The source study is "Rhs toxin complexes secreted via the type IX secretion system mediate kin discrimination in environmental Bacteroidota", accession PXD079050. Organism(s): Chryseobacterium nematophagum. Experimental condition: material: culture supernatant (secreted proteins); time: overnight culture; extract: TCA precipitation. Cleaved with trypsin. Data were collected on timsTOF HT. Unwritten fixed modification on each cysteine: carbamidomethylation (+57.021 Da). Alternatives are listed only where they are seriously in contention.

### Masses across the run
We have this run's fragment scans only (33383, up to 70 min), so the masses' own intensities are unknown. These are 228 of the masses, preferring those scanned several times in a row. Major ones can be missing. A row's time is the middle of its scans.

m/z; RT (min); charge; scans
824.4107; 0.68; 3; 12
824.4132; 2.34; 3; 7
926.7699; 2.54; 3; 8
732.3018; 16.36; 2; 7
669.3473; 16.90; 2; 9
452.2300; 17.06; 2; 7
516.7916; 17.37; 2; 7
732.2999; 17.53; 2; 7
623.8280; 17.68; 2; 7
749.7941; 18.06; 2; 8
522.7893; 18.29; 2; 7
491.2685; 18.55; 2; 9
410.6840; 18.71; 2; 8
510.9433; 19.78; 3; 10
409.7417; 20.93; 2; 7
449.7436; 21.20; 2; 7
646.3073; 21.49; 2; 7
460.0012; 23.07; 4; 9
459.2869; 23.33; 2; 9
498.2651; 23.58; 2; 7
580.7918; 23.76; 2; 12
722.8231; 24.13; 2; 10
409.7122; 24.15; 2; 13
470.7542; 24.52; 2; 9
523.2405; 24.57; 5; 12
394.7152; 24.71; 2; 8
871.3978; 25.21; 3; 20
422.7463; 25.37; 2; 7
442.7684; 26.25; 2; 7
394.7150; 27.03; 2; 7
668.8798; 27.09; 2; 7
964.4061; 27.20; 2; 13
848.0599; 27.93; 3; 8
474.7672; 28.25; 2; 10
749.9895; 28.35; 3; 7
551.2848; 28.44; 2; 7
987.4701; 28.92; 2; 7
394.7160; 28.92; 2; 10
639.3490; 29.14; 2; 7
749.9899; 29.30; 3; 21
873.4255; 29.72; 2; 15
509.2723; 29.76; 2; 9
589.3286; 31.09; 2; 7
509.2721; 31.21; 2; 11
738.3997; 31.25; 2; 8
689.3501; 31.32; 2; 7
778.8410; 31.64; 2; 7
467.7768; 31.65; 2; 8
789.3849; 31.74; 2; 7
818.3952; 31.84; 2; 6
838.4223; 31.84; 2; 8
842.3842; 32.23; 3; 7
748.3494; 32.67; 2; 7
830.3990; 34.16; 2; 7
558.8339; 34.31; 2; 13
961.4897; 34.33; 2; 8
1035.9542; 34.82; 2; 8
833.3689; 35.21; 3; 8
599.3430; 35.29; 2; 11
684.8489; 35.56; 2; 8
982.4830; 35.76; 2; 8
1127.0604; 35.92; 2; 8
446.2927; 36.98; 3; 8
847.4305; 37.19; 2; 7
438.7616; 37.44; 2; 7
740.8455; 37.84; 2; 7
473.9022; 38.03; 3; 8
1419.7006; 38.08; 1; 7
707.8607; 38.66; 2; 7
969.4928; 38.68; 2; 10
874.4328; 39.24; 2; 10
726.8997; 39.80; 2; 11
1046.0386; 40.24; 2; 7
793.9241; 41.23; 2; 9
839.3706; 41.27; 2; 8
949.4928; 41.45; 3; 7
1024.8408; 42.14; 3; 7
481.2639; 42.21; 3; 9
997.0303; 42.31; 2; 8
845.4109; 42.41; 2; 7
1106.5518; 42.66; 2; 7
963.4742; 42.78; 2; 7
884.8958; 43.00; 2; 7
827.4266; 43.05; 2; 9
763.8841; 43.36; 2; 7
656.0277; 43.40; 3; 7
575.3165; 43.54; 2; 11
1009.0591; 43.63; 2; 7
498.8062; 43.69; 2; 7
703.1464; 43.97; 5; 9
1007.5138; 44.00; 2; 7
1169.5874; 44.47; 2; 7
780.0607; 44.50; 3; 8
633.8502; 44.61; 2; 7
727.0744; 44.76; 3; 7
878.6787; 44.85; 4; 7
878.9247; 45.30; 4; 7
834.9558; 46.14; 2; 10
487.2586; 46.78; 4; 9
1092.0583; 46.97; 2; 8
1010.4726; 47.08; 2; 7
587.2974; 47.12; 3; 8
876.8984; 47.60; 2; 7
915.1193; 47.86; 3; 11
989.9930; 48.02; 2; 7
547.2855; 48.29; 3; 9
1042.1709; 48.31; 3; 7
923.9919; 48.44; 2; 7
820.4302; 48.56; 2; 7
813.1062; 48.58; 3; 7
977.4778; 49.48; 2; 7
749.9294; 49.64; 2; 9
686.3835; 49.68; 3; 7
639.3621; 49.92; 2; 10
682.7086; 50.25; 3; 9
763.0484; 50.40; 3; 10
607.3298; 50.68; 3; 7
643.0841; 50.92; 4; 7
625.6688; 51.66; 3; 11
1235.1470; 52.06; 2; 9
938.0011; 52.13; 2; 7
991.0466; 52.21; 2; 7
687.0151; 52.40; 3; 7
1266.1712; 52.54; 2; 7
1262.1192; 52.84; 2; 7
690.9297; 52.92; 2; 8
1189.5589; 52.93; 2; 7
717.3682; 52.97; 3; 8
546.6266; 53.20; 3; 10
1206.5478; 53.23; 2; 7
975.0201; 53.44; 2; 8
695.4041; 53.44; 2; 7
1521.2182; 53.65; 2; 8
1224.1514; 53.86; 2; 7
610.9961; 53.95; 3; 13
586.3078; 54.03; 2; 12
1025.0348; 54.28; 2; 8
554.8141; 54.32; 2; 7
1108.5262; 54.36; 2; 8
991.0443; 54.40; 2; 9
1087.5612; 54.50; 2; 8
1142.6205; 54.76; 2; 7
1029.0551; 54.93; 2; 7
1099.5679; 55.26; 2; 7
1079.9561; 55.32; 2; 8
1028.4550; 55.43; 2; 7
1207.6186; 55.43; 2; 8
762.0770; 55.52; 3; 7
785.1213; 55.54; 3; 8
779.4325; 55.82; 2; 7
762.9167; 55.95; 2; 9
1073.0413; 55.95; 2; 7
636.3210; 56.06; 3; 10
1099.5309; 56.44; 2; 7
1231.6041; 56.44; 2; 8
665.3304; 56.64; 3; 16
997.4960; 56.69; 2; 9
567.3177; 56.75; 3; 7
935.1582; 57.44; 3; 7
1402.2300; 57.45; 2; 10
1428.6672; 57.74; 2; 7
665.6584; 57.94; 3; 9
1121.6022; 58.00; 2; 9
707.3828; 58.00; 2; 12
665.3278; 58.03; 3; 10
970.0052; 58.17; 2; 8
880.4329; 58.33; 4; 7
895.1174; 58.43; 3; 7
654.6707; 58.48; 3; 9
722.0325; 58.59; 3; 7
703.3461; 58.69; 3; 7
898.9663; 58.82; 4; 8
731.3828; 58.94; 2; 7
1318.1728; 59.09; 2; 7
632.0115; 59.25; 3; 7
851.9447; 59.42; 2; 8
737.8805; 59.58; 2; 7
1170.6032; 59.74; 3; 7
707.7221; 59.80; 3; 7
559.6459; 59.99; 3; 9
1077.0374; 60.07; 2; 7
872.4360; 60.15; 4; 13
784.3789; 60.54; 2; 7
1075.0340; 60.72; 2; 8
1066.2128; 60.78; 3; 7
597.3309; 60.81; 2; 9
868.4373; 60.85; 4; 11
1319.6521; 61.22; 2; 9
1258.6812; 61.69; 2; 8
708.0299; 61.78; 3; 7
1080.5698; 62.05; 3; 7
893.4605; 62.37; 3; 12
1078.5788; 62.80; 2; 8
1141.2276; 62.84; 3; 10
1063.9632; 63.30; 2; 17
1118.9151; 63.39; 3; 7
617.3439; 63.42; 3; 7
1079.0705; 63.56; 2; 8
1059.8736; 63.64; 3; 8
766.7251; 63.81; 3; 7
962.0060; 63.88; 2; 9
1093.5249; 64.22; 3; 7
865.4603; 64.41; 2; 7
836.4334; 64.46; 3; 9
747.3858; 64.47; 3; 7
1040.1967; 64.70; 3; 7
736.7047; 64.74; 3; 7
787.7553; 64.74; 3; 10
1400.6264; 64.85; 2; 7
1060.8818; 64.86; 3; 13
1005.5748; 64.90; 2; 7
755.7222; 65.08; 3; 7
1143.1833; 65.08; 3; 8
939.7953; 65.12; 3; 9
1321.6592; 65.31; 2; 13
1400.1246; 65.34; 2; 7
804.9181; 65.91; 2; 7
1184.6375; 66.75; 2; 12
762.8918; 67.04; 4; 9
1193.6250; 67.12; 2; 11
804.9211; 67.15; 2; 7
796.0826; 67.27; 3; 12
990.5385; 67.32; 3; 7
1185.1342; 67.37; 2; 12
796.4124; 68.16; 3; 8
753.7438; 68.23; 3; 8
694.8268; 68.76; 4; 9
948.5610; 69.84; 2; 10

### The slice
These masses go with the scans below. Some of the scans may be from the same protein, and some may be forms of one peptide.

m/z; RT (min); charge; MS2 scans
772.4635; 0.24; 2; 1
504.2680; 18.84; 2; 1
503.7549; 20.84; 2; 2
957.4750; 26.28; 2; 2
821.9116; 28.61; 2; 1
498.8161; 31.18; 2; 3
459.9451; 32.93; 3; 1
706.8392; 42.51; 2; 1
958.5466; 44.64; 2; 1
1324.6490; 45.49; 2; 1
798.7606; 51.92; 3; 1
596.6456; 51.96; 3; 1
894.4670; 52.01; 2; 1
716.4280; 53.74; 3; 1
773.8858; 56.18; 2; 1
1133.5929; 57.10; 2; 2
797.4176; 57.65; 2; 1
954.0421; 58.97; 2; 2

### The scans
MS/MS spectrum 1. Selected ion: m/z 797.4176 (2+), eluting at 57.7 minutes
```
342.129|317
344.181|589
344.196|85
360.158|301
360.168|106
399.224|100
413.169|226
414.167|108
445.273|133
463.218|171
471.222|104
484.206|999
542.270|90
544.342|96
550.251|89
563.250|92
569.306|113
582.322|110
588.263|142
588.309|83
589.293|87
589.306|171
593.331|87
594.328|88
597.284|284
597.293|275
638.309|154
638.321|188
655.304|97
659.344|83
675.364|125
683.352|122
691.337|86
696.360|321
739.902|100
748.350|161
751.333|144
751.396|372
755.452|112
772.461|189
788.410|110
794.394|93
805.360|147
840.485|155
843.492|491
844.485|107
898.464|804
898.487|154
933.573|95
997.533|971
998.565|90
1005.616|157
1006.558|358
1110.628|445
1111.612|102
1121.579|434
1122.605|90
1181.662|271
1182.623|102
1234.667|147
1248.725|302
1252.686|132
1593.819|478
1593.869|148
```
Possible peptides:
1. IDMLDYADLVALNK, probability 99%
Annotated peaks: 843.492 y8, 1593.819 parent, 1121.579 y10, 1006.558 y9, 360.158 b3, 772.461 y7, 1234.667 y11, 751.333 b6, 588.263 b5, 445.273 y4, 683.352 y12 2+, 788.410 parent-H2O 2+, 544.342 y5

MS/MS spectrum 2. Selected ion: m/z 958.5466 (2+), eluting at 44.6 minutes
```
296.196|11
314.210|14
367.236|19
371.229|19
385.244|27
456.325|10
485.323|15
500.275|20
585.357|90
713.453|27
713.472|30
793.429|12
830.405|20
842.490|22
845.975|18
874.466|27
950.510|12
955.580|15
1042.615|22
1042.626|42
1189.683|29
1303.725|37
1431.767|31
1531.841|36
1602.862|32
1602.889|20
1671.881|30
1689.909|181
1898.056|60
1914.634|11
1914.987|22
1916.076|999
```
Possible peptides:
1. IISAVENFSLEKPELVK, probability 99%
Annotated peaks: 1916.076 parent, 1689.909 y15, 585.357 y5, 1303.725 y11, 1531.841 y13, 1602.862 y14, 1671.881 y15-H2O, 1189.683 y10, 713.453 y6, 385.244 b4, 874.466 b8, 1042.615 y9, 842.490 y7, 367.236 b4-H2O, 371.229 int LEK, 955.580 y8, 314.210 b3, 793.429 y14-NH3 2+, 296.196 b3-H2O

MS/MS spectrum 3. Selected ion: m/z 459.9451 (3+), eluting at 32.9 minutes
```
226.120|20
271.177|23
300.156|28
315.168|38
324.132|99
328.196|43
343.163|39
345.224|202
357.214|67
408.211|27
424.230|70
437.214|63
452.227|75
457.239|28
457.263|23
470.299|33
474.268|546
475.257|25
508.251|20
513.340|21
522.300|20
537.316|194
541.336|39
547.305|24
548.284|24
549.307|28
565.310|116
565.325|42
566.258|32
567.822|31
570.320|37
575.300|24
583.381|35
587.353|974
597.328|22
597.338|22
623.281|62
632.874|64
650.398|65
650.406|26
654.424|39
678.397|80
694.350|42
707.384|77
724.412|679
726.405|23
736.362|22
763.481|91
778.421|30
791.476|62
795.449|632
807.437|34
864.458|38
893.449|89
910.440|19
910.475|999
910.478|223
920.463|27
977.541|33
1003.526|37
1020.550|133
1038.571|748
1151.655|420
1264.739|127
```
Possible peptides:
1. LLLKDAHIEGIR, probability 99%
Annotated peaks: 910.475 y8, 587.353 y5, 1038.571 y9, 724.412 y6, 795.449 y7, 474.268 y4, 1151.655 y10, 345.224 y3, 1264.739 y11, 324.132 int DAH, 763.481 a7, 893.449 y8-NH3, 707.384 y6-NH3, 452.227 int KDAH, 357.214 int LKD, 632.874 y11 2+, 437.214 int DAHI, 791.476 b7, 328.196 y3-NH3, 654.424 b6, 315.168 int KDA, 570.320 y5-NH3, 583.381 b5, 470.299 int LLKD, 567.822 y10-NH3 2+, 778.421 y7-NH3, 457.239 y4-NH3, 300.156 int IEG, 271.177 y2-NH3

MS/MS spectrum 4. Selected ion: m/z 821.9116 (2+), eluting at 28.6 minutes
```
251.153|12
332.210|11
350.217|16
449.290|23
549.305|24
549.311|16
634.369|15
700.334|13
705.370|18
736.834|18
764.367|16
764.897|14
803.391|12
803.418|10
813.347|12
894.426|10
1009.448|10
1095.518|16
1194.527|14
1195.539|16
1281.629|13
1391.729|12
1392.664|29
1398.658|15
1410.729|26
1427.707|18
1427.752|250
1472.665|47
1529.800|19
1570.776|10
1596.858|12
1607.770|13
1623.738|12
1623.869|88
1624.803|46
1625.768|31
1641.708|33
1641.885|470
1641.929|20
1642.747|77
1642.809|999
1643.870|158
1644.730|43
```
Possible peptides:
1. HLVVNADESEPGTFK, probability 90%
Annotated peaks: 1642.809 parent, 1392.664 y13, 549.305 y5, 449.290 b4, 1195.539 y11 M+1, 350.217 b3, 634.369 b6, 1194.527 y11, 251.153 b2, 332.210 b3-H2O, 1009.448 y9, 894.426 y8

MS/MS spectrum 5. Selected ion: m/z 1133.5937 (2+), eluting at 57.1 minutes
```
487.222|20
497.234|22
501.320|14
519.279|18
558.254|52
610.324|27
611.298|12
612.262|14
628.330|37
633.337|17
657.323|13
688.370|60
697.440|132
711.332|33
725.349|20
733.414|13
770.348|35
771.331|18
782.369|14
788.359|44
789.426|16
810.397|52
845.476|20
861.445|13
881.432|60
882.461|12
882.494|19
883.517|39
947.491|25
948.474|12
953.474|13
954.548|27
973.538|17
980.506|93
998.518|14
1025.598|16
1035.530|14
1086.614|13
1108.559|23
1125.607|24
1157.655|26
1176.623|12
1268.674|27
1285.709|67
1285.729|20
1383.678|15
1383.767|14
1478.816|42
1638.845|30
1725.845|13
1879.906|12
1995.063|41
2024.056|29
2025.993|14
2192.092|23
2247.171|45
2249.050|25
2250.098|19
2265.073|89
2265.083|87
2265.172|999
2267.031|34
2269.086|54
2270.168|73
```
Possible peptides:
1. IEGNTICPLGDAAAWPVAAAIR, probability 90%
Annotated peaks: 697.440 y7, 980.506 b9-H2O, 788.359 b7, 1478.816 y15, 883.517 y8, 628.330 b6, 770.348 b7-H2O, 1638.845 y16, 2024.056 y20, 954.548 y9, 610.324 b6-H2O, 1268.674 y13, 497.234 b5-H2O, 771.331 b7-NH3, 1025.598 y10, 1383.678 b14, 501.320 y5, 611.298 b6-NH3

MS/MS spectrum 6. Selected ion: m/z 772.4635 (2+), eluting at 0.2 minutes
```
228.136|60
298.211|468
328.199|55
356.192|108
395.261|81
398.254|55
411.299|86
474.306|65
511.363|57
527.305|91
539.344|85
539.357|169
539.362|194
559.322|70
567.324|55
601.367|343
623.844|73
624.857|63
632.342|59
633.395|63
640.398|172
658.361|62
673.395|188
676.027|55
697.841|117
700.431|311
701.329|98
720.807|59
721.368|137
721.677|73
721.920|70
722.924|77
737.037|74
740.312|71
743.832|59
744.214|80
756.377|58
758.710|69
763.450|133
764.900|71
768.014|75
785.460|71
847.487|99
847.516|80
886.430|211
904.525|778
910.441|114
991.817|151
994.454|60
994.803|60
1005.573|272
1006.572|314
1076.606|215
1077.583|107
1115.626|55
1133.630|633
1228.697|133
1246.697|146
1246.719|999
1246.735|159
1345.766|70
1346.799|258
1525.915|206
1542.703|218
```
Possible peptides:
1. VVVIGATGFVGAQVVK, probability 99%
Annotated peaks: 1246.719 y13, 904.525 y9, 1133.630 y12, 298.211 b3, 601.367 y6, 1006.572 y10 M+1, 700.431 y7, 1005.573 y10, 1076.606 y11, 673.395 y14 2+, 640.398 b7, 539.357 b6, 763.450 parent-H2O 2+, 1228.697 y13-H2O, 356.192 int VGAQ, 411.299 b4, 847.516 y8, 722.924 y15 2+, 1345.766 y14, 228.136 int QV, 511.363 a6, 1115.626 y12-H2O, 567.324 y12 2+

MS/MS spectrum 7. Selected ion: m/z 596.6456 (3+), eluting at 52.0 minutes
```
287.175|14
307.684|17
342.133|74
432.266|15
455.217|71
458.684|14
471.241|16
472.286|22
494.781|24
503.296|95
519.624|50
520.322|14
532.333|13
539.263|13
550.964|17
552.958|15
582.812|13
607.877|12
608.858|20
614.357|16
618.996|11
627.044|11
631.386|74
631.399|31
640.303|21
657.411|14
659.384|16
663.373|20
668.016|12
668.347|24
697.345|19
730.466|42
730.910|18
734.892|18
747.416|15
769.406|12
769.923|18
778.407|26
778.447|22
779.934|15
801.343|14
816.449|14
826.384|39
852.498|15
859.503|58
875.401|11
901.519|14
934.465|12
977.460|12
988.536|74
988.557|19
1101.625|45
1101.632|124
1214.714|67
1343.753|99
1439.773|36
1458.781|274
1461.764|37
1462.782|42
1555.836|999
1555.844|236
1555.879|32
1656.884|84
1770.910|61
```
Possible peptides:
1. MTPDEILEEVKASGLR, probability 99%
Annotated peaks: 1555.836 y14, 1458.781 y13, 1343.753 y12, 503.296 y5, 1656.884 y15, 342.133 int PDE, 988.536 y9, 631.386 y6, 455.217 int PDEI, 1214.714 y11, 859.503 y8, 1101.625 y10, 730.466 y7, 494.781 y9 2+, 663.373 y12-H2O 2+, 697.345 int PDEILE, 307.684 y6-NH3 2+, 614.357 y6-NH3, 769.406 y14-H2O 2+

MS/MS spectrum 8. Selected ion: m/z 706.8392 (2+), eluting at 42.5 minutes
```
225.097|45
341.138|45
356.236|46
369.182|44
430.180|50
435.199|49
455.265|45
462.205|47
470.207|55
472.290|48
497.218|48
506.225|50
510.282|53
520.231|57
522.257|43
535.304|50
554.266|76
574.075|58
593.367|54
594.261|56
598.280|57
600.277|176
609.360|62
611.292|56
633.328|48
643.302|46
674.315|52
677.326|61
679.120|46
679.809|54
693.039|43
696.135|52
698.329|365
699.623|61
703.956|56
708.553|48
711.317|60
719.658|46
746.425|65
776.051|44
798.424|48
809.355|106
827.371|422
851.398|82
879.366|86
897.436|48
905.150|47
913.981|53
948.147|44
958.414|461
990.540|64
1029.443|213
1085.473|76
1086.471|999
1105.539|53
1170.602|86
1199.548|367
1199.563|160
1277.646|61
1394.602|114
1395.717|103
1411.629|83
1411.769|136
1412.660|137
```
Possible peptides:
1. GGVLGAMETMYQR, probability 99%
Annotated peaks: 1086.471 y9, 958.414 y7, 827.371 y6, 1199.548 y10, 698.329 y5, 1029.443 y8, 600.277 y10 2+, 1412.660 parent, 809.355 y6-H2O, 506.225 y8-H2O 2+, 455.265 b6

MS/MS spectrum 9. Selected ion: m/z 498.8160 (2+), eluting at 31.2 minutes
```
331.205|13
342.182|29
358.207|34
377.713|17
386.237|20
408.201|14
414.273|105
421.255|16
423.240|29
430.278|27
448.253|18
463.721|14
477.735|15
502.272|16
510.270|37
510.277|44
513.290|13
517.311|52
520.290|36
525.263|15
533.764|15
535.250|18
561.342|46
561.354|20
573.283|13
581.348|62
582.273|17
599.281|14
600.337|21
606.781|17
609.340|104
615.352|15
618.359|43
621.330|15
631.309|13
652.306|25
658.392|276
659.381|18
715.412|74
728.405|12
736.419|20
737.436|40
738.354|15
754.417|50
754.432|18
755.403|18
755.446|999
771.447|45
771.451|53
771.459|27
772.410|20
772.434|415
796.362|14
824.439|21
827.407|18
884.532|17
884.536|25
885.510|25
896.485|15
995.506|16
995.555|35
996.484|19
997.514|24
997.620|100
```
Possible peptides:
1. LKPPFPAVK, probability 95%
Annotated peaks: 755.446 y7, 658.392 y6, 414.273 y4, 609.340 int PPFPAV, 561.342 y5, 510.270 int PPFPA, 342.182 int PPF

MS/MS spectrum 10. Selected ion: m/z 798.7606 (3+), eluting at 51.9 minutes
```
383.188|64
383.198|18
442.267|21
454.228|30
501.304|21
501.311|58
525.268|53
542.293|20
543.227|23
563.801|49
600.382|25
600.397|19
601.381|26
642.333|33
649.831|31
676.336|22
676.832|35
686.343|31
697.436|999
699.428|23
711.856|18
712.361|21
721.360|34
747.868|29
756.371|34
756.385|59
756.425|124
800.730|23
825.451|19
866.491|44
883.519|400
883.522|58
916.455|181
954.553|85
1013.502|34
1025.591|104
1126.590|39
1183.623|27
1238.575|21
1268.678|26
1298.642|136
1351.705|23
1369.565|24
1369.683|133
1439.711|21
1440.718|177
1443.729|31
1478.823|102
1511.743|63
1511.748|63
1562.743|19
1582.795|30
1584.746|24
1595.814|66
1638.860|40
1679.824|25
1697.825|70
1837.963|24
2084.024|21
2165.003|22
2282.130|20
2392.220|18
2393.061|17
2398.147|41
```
Relative to scan 5, this peptide measures about 128.09 Da heavier. Shared peaks include that scan's y5, y7, y8, y9, y10, y13, y15 and y16. Moved by the same mass: that scan's b6 to 756.425 (b7 here), b7 to 916.455 (b8 here), b14 to 1511.748 (b15 here).
Possible peptides:
1. KIEGNTICPLGDAAAWPVAAAIR, probability 99%
Annotated peaks: 697.436 y7, 883.519 y8, 916.455 b8, 1440.718 b14, 1298.642 b12, 1369.683 b13, 756.425 b7, 1025.591 y10, 1478.823 y15, 954.553 y9, 1697.825 b16, 1511.748 b15, 756.385 b15 2+, 501.311 y5, 525.268 b5-NH3, 563.801 b10 2+, 866.491 y8-NH3, 1638.860 y16, 1126.590 b10, 676.832 b13-NH3 2+, 1013.502 b9, 649.831 b12 2+, 454.228 int PLGDA, 747.868 b15-NH3 2+, 1183.623 b11, 1268.678 y13, 1679.824 b16-H2O, 600.382 y6, 676.336 b13-H2O 2+, 712.361 b14-NH3 2+, 442.267 y8 2+, 542.293 b5, 711.856 b14-H2O 2+

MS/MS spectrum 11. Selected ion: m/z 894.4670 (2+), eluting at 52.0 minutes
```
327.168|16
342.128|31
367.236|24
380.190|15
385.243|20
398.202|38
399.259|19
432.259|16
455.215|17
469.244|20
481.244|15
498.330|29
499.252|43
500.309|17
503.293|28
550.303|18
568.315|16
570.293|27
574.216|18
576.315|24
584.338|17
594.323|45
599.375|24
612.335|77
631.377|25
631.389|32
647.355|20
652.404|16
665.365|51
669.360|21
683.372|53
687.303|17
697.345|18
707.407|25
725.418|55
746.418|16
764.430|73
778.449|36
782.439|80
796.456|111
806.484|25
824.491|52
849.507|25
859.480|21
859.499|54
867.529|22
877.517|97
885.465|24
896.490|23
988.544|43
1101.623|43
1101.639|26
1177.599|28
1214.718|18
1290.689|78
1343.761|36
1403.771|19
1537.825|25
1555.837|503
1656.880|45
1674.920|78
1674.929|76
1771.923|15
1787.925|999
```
The same neutral mass as scan 7, at another charge and at about the same time. Shared peaks include scan 7's y6, y8, y9, y10, y11, y12, y14 and y15.
Possible peptides:
1. MTPDEILEEVKASGLR, probability 99%
Annotated peaks: 1787.925 parent, 1555.837 y14, 859.499 y8, 1656.880 y15, 1101.623 y10, 988.544 y9, 1343.761 y12, 631.389 y6, 342.128 int PDE, 503.293 y5, 1537.825 y14-H2O, 885.465 parent-H2O 2+, 1214.718 y11, 574.216 b5, 697.345 int PDEILE, 455.215 int PDEI, 687.303 b6, 432.259 y4

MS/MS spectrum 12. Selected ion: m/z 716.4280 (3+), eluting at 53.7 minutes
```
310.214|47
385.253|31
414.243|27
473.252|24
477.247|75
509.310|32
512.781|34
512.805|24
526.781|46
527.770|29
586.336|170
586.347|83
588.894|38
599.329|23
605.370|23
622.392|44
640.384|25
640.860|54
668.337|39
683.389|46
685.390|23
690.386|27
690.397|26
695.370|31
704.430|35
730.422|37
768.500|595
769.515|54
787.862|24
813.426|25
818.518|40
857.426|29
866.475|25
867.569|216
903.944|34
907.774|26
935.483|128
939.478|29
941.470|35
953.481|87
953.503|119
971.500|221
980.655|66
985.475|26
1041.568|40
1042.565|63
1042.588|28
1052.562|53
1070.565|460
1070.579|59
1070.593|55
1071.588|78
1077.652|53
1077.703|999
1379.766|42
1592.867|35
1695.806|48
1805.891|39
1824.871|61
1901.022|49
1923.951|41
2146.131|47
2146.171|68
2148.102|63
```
Possible peptides:
1. LKACIPGGSSVPIVPANLLLK, probability 90%
Annotated peaks: 1077.703 y10, 768.500 y7, 1070.565 b11, 971.500 b10, 867.569 y8, 586.336 b5, 953.481 b10-H2O, 477.247 b10-H2O 2+, 980.655 y9, 1042.565 a11, 640.860 b13 2+, 1052.562 b11-H2O, 310.214 int VPI, 683.389 b6, 526.781 b11-H2O 2+, 622.392 int PANLLL, 1379.766 b14, 588.894 y11 2+, 704.430 y14 2+, 509.310 int PANLL, 690.386 b14 2+, 473.252 b4

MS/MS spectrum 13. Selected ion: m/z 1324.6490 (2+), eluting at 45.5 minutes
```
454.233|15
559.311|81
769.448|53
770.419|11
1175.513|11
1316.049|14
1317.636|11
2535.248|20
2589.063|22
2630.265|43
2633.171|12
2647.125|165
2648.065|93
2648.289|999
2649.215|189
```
Possible peptides:
1. NPELSQTQNYGLANYADPIPSVEK, probability 60%
2. anything else, probability 40%
Annotated peaks: 2648.289 parent, 559.311 y5, 769.448 y7, 454.233 b4, 1175.513 b10

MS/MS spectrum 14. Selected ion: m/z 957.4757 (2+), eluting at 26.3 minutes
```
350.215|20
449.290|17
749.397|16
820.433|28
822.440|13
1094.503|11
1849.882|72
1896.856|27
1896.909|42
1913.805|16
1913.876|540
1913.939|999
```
Relative to scan 4, this peptide measures about 271.13 Da heavier. Shared peaks include scan 4's b3 and b4. Moved by the same mass: scan 4's y5 to 820.433 (y7 here).
Possible peptides:
1. HLVVNADESEPGTFKDR, probability 90%
Annotated peaks: 1913.939 parent, 820.433 y7, 350.215 b3, 449.290 b4, 749.397 b7, 1094.503 b10

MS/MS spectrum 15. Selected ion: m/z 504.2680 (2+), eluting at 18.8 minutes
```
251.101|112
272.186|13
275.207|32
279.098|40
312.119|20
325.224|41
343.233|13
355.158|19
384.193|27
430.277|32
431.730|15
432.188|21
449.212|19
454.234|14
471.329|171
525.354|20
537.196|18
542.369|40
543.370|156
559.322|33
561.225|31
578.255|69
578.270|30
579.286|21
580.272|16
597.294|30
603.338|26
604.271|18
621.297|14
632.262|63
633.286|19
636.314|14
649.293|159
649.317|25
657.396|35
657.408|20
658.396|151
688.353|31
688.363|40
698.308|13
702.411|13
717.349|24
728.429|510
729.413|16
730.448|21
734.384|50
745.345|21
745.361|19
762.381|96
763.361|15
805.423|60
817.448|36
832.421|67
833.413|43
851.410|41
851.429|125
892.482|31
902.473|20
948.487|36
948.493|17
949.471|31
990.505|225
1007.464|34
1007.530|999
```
Possible peptides:
1. GYEVEAIAR, probability 80%
2. DYADAPVKK at M+1, probability 5%
3. anything else, probability 15%
Different peptides fit this precursor.
Annotated peaks (first sequence): 1007.530 parent, 649.293 b6, 658.396 y6, 762.381 b7, 578.255 b5, 805.423 a8, 734.384 a7, 833.413 b8, 559.322 y5, 430.277 y4, 449.212 b4, 621.297 a6

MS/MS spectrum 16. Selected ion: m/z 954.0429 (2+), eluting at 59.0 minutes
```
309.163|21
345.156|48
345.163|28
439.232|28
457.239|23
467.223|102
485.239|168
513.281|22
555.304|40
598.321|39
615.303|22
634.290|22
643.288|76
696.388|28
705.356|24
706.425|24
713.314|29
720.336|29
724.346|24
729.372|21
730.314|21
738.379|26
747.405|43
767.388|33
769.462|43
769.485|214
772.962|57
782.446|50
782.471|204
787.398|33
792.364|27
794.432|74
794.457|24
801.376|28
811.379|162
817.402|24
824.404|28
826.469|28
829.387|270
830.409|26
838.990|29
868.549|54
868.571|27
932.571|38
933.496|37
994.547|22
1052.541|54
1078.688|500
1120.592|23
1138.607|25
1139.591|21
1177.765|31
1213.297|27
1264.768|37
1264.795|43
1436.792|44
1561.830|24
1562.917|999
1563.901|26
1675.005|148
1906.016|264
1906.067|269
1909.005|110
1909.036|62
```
Possible peptides:
1. ACIPGGSSVPIVPAN[Deamidated]LLLK, probability 60%
2. anything else, probability 40%
Annotated peaks: 1562.917 y16, 1078.688 y10, 829.387 b9, 769.485 y7, 485.239 int PGGSSV, 811.379 b9-H2O, 643.288 b7, 772.962 y16-H2O 2+, 868.549 y8, 345.156 b3, 1264.795 y12, 1177.765 y11, 1138.607 b12, 1120.592 b12-H2O, 730.314 b8

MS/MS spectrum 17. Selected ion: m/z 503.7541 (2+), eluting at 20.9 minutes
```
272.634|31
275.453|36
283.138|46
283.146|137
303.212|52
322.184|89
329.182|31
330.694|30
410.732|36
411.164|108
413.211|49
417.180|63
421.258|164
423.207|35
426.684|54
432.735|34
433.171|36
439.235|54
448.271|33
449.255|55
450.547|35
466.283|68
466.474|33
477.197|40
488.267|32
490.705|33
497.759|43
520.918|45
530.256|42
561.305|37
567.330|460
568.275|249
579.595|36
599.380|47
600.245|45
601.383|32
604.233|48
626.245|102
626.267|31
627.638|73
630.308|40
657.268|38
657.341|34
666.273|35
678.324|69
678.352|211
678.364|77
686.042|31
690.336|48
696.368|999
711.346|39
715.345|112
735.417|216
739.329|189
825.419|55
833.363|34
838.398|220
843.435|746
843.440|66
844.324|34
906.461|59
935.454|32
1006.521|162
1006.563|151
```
Possible peptides:
1. YFETYRK, probability 99%
Annotated peaks: 696.368 y5, 843.435 y6, 567.330 y4, 678.352 y5-H2O, 283.146 a2, 466.283 y3, 449.255 y3-NH3, 825.419 y6-H2O, 303.212 y2, 413.211 y6-H2O 2+

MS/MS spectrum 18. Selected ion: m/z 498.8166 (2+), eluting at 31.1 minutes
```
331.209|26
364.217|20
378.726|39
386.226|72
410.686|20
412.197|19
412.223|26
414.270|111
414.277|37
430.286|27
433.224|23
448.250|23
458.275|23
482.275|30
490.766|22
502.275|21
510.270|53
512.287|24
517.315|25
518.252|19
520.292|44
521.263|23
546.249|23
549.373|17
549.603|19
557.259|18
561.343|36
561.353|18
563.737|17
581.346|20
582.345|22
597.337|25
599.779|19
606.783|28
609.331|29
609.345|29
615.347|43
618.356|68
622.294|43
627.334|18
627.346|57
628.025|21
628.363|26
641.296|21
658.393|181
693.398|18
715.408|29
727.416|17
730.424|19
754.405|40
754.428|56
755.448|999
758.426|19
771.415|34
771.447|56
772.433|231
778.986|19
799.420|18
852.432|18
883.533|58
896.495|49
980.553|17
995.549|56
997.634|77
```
Same precursor as scan 9 and at about the same time. The peaks in common include scan 9's y4, y5, y6 and y7.
Possible peptides:
1. LKPPFPAVK, probability 98%
Annotated peaks: 755.448 y7, 658.393 y6, 414.270 y4, 883.533 y8, 510.270 int PPFPA, 561.343 y5, 609.345 int PPFPAV, 512.287 int PFPAV

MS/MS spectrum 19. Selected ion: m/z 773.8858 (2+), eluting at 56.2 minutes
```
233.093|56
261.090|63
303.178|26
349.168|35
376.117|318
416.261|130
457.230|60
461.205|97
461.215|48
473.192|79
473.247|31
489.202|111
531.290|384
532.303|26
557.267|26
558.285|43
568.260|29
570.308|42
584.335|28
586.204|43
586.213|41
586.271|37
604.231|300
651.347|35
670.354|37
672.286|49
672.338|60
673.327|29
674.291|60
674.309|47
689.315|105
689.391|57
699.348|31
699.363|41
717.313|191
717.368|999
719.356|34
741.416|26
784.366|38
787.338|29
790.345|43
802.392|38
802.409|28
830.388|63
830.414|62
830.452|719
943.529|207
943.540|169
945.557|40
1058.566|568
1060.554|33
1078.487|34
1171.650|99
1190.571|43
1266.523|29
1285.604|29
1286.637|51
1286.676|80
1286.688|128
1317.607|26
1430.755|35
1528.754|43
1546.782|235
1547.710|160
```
Possible peptides:
1. MEDIDLLWDIQR, probability 99%
Annotated peaks: 717.368 y5, 830.452 y6, 1058.566 y8, 531.290 y4, 376.117 b3, 604.231 b5, 717.313 b6, 943.540 y7, 416.261 y3, 489.202 b4, 689.315 a6, 1171.650 y9, 461.205 a4, 1286.676 y10, 473.192 int EDID, 261.090 b2, 830.388 b7, 457.230 int DIDL, 233.093 a2, 586.213 b5-H2O, 699.363 y5-H2O, 303.178 y2

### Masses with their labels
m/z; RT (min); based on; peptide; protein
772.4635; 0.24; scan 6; VVVIGATGFVGAQVVK; NAD-dependent epimerase/dehydratase family protein (A0A3M7LAI4)
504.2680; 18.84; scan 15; GYEVEAIAR (uncertain); NAD-dependent epimerase/dehydratase family protein (A0A3M7LAI4), if the peptide is right
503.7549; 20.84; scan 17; YFETYRK; nuoF
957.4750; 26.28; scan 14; HLVVNADESEPGTFKDR; nuoF
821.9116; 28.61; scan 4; HLVVNADESEPGTFK; nuoF
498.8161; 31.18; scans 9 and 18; LKPPFPAVK; nuoF
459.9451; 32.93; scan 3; LLLKDAHIEGIR; nuoF
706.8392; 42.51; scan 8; GGVLGAMETMYQR; icmF
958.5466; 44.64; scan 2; IISAVENFSLEKPELVK; icmF
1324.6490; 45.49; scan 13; NPELSQTQNYGLANYADPIPSVEK (uncertain); nuoF, if the peptide is right
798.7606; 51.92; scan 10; KIEGNTICPLGDAAAWPVAAAIR; nuoF
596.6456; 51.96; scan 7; MTPDEILEEVKASGLR; nuoF
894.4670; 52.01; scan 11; MTPDEILEEVKASGLR; nuoF
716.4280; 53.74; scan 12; LKACIPGGSSVPIVPANLLLK; nuoF
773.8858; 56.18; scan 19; MEDIDLLWDIQR; nuoF
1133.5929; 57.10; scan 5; IEGNTICPLGDAAAWPVAAAIR; nuoF
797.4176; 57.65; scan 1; IDMLDYADLVALNK; icmF
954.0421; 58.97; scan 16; ACIPGGSSVPIVPAN[Deamidated]LLLK (uncertain); nuoF, if the peptide is right

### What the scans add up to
- Scans 1, 2 and 8: 3 peptides of Fused isobutyryl-CoA mutase (icmF, A0A3M7L633). These scans cover residues 169-185, 331-344 and 988-1000 of its 1115 residues.
- Scans 3, 4, 5, 7, 9, 10, 11, 12, 14, 17, 18 and 19: 10 peptides of NADH-quinone oxidoreductase subunit F (nuoF, A0A3M7TES4). These scans cover residues 5-23, 36-51, 76-92, 189-197, 279-299 and 381-415 of its 452 residues. Scans 13 and 16 may belong here too.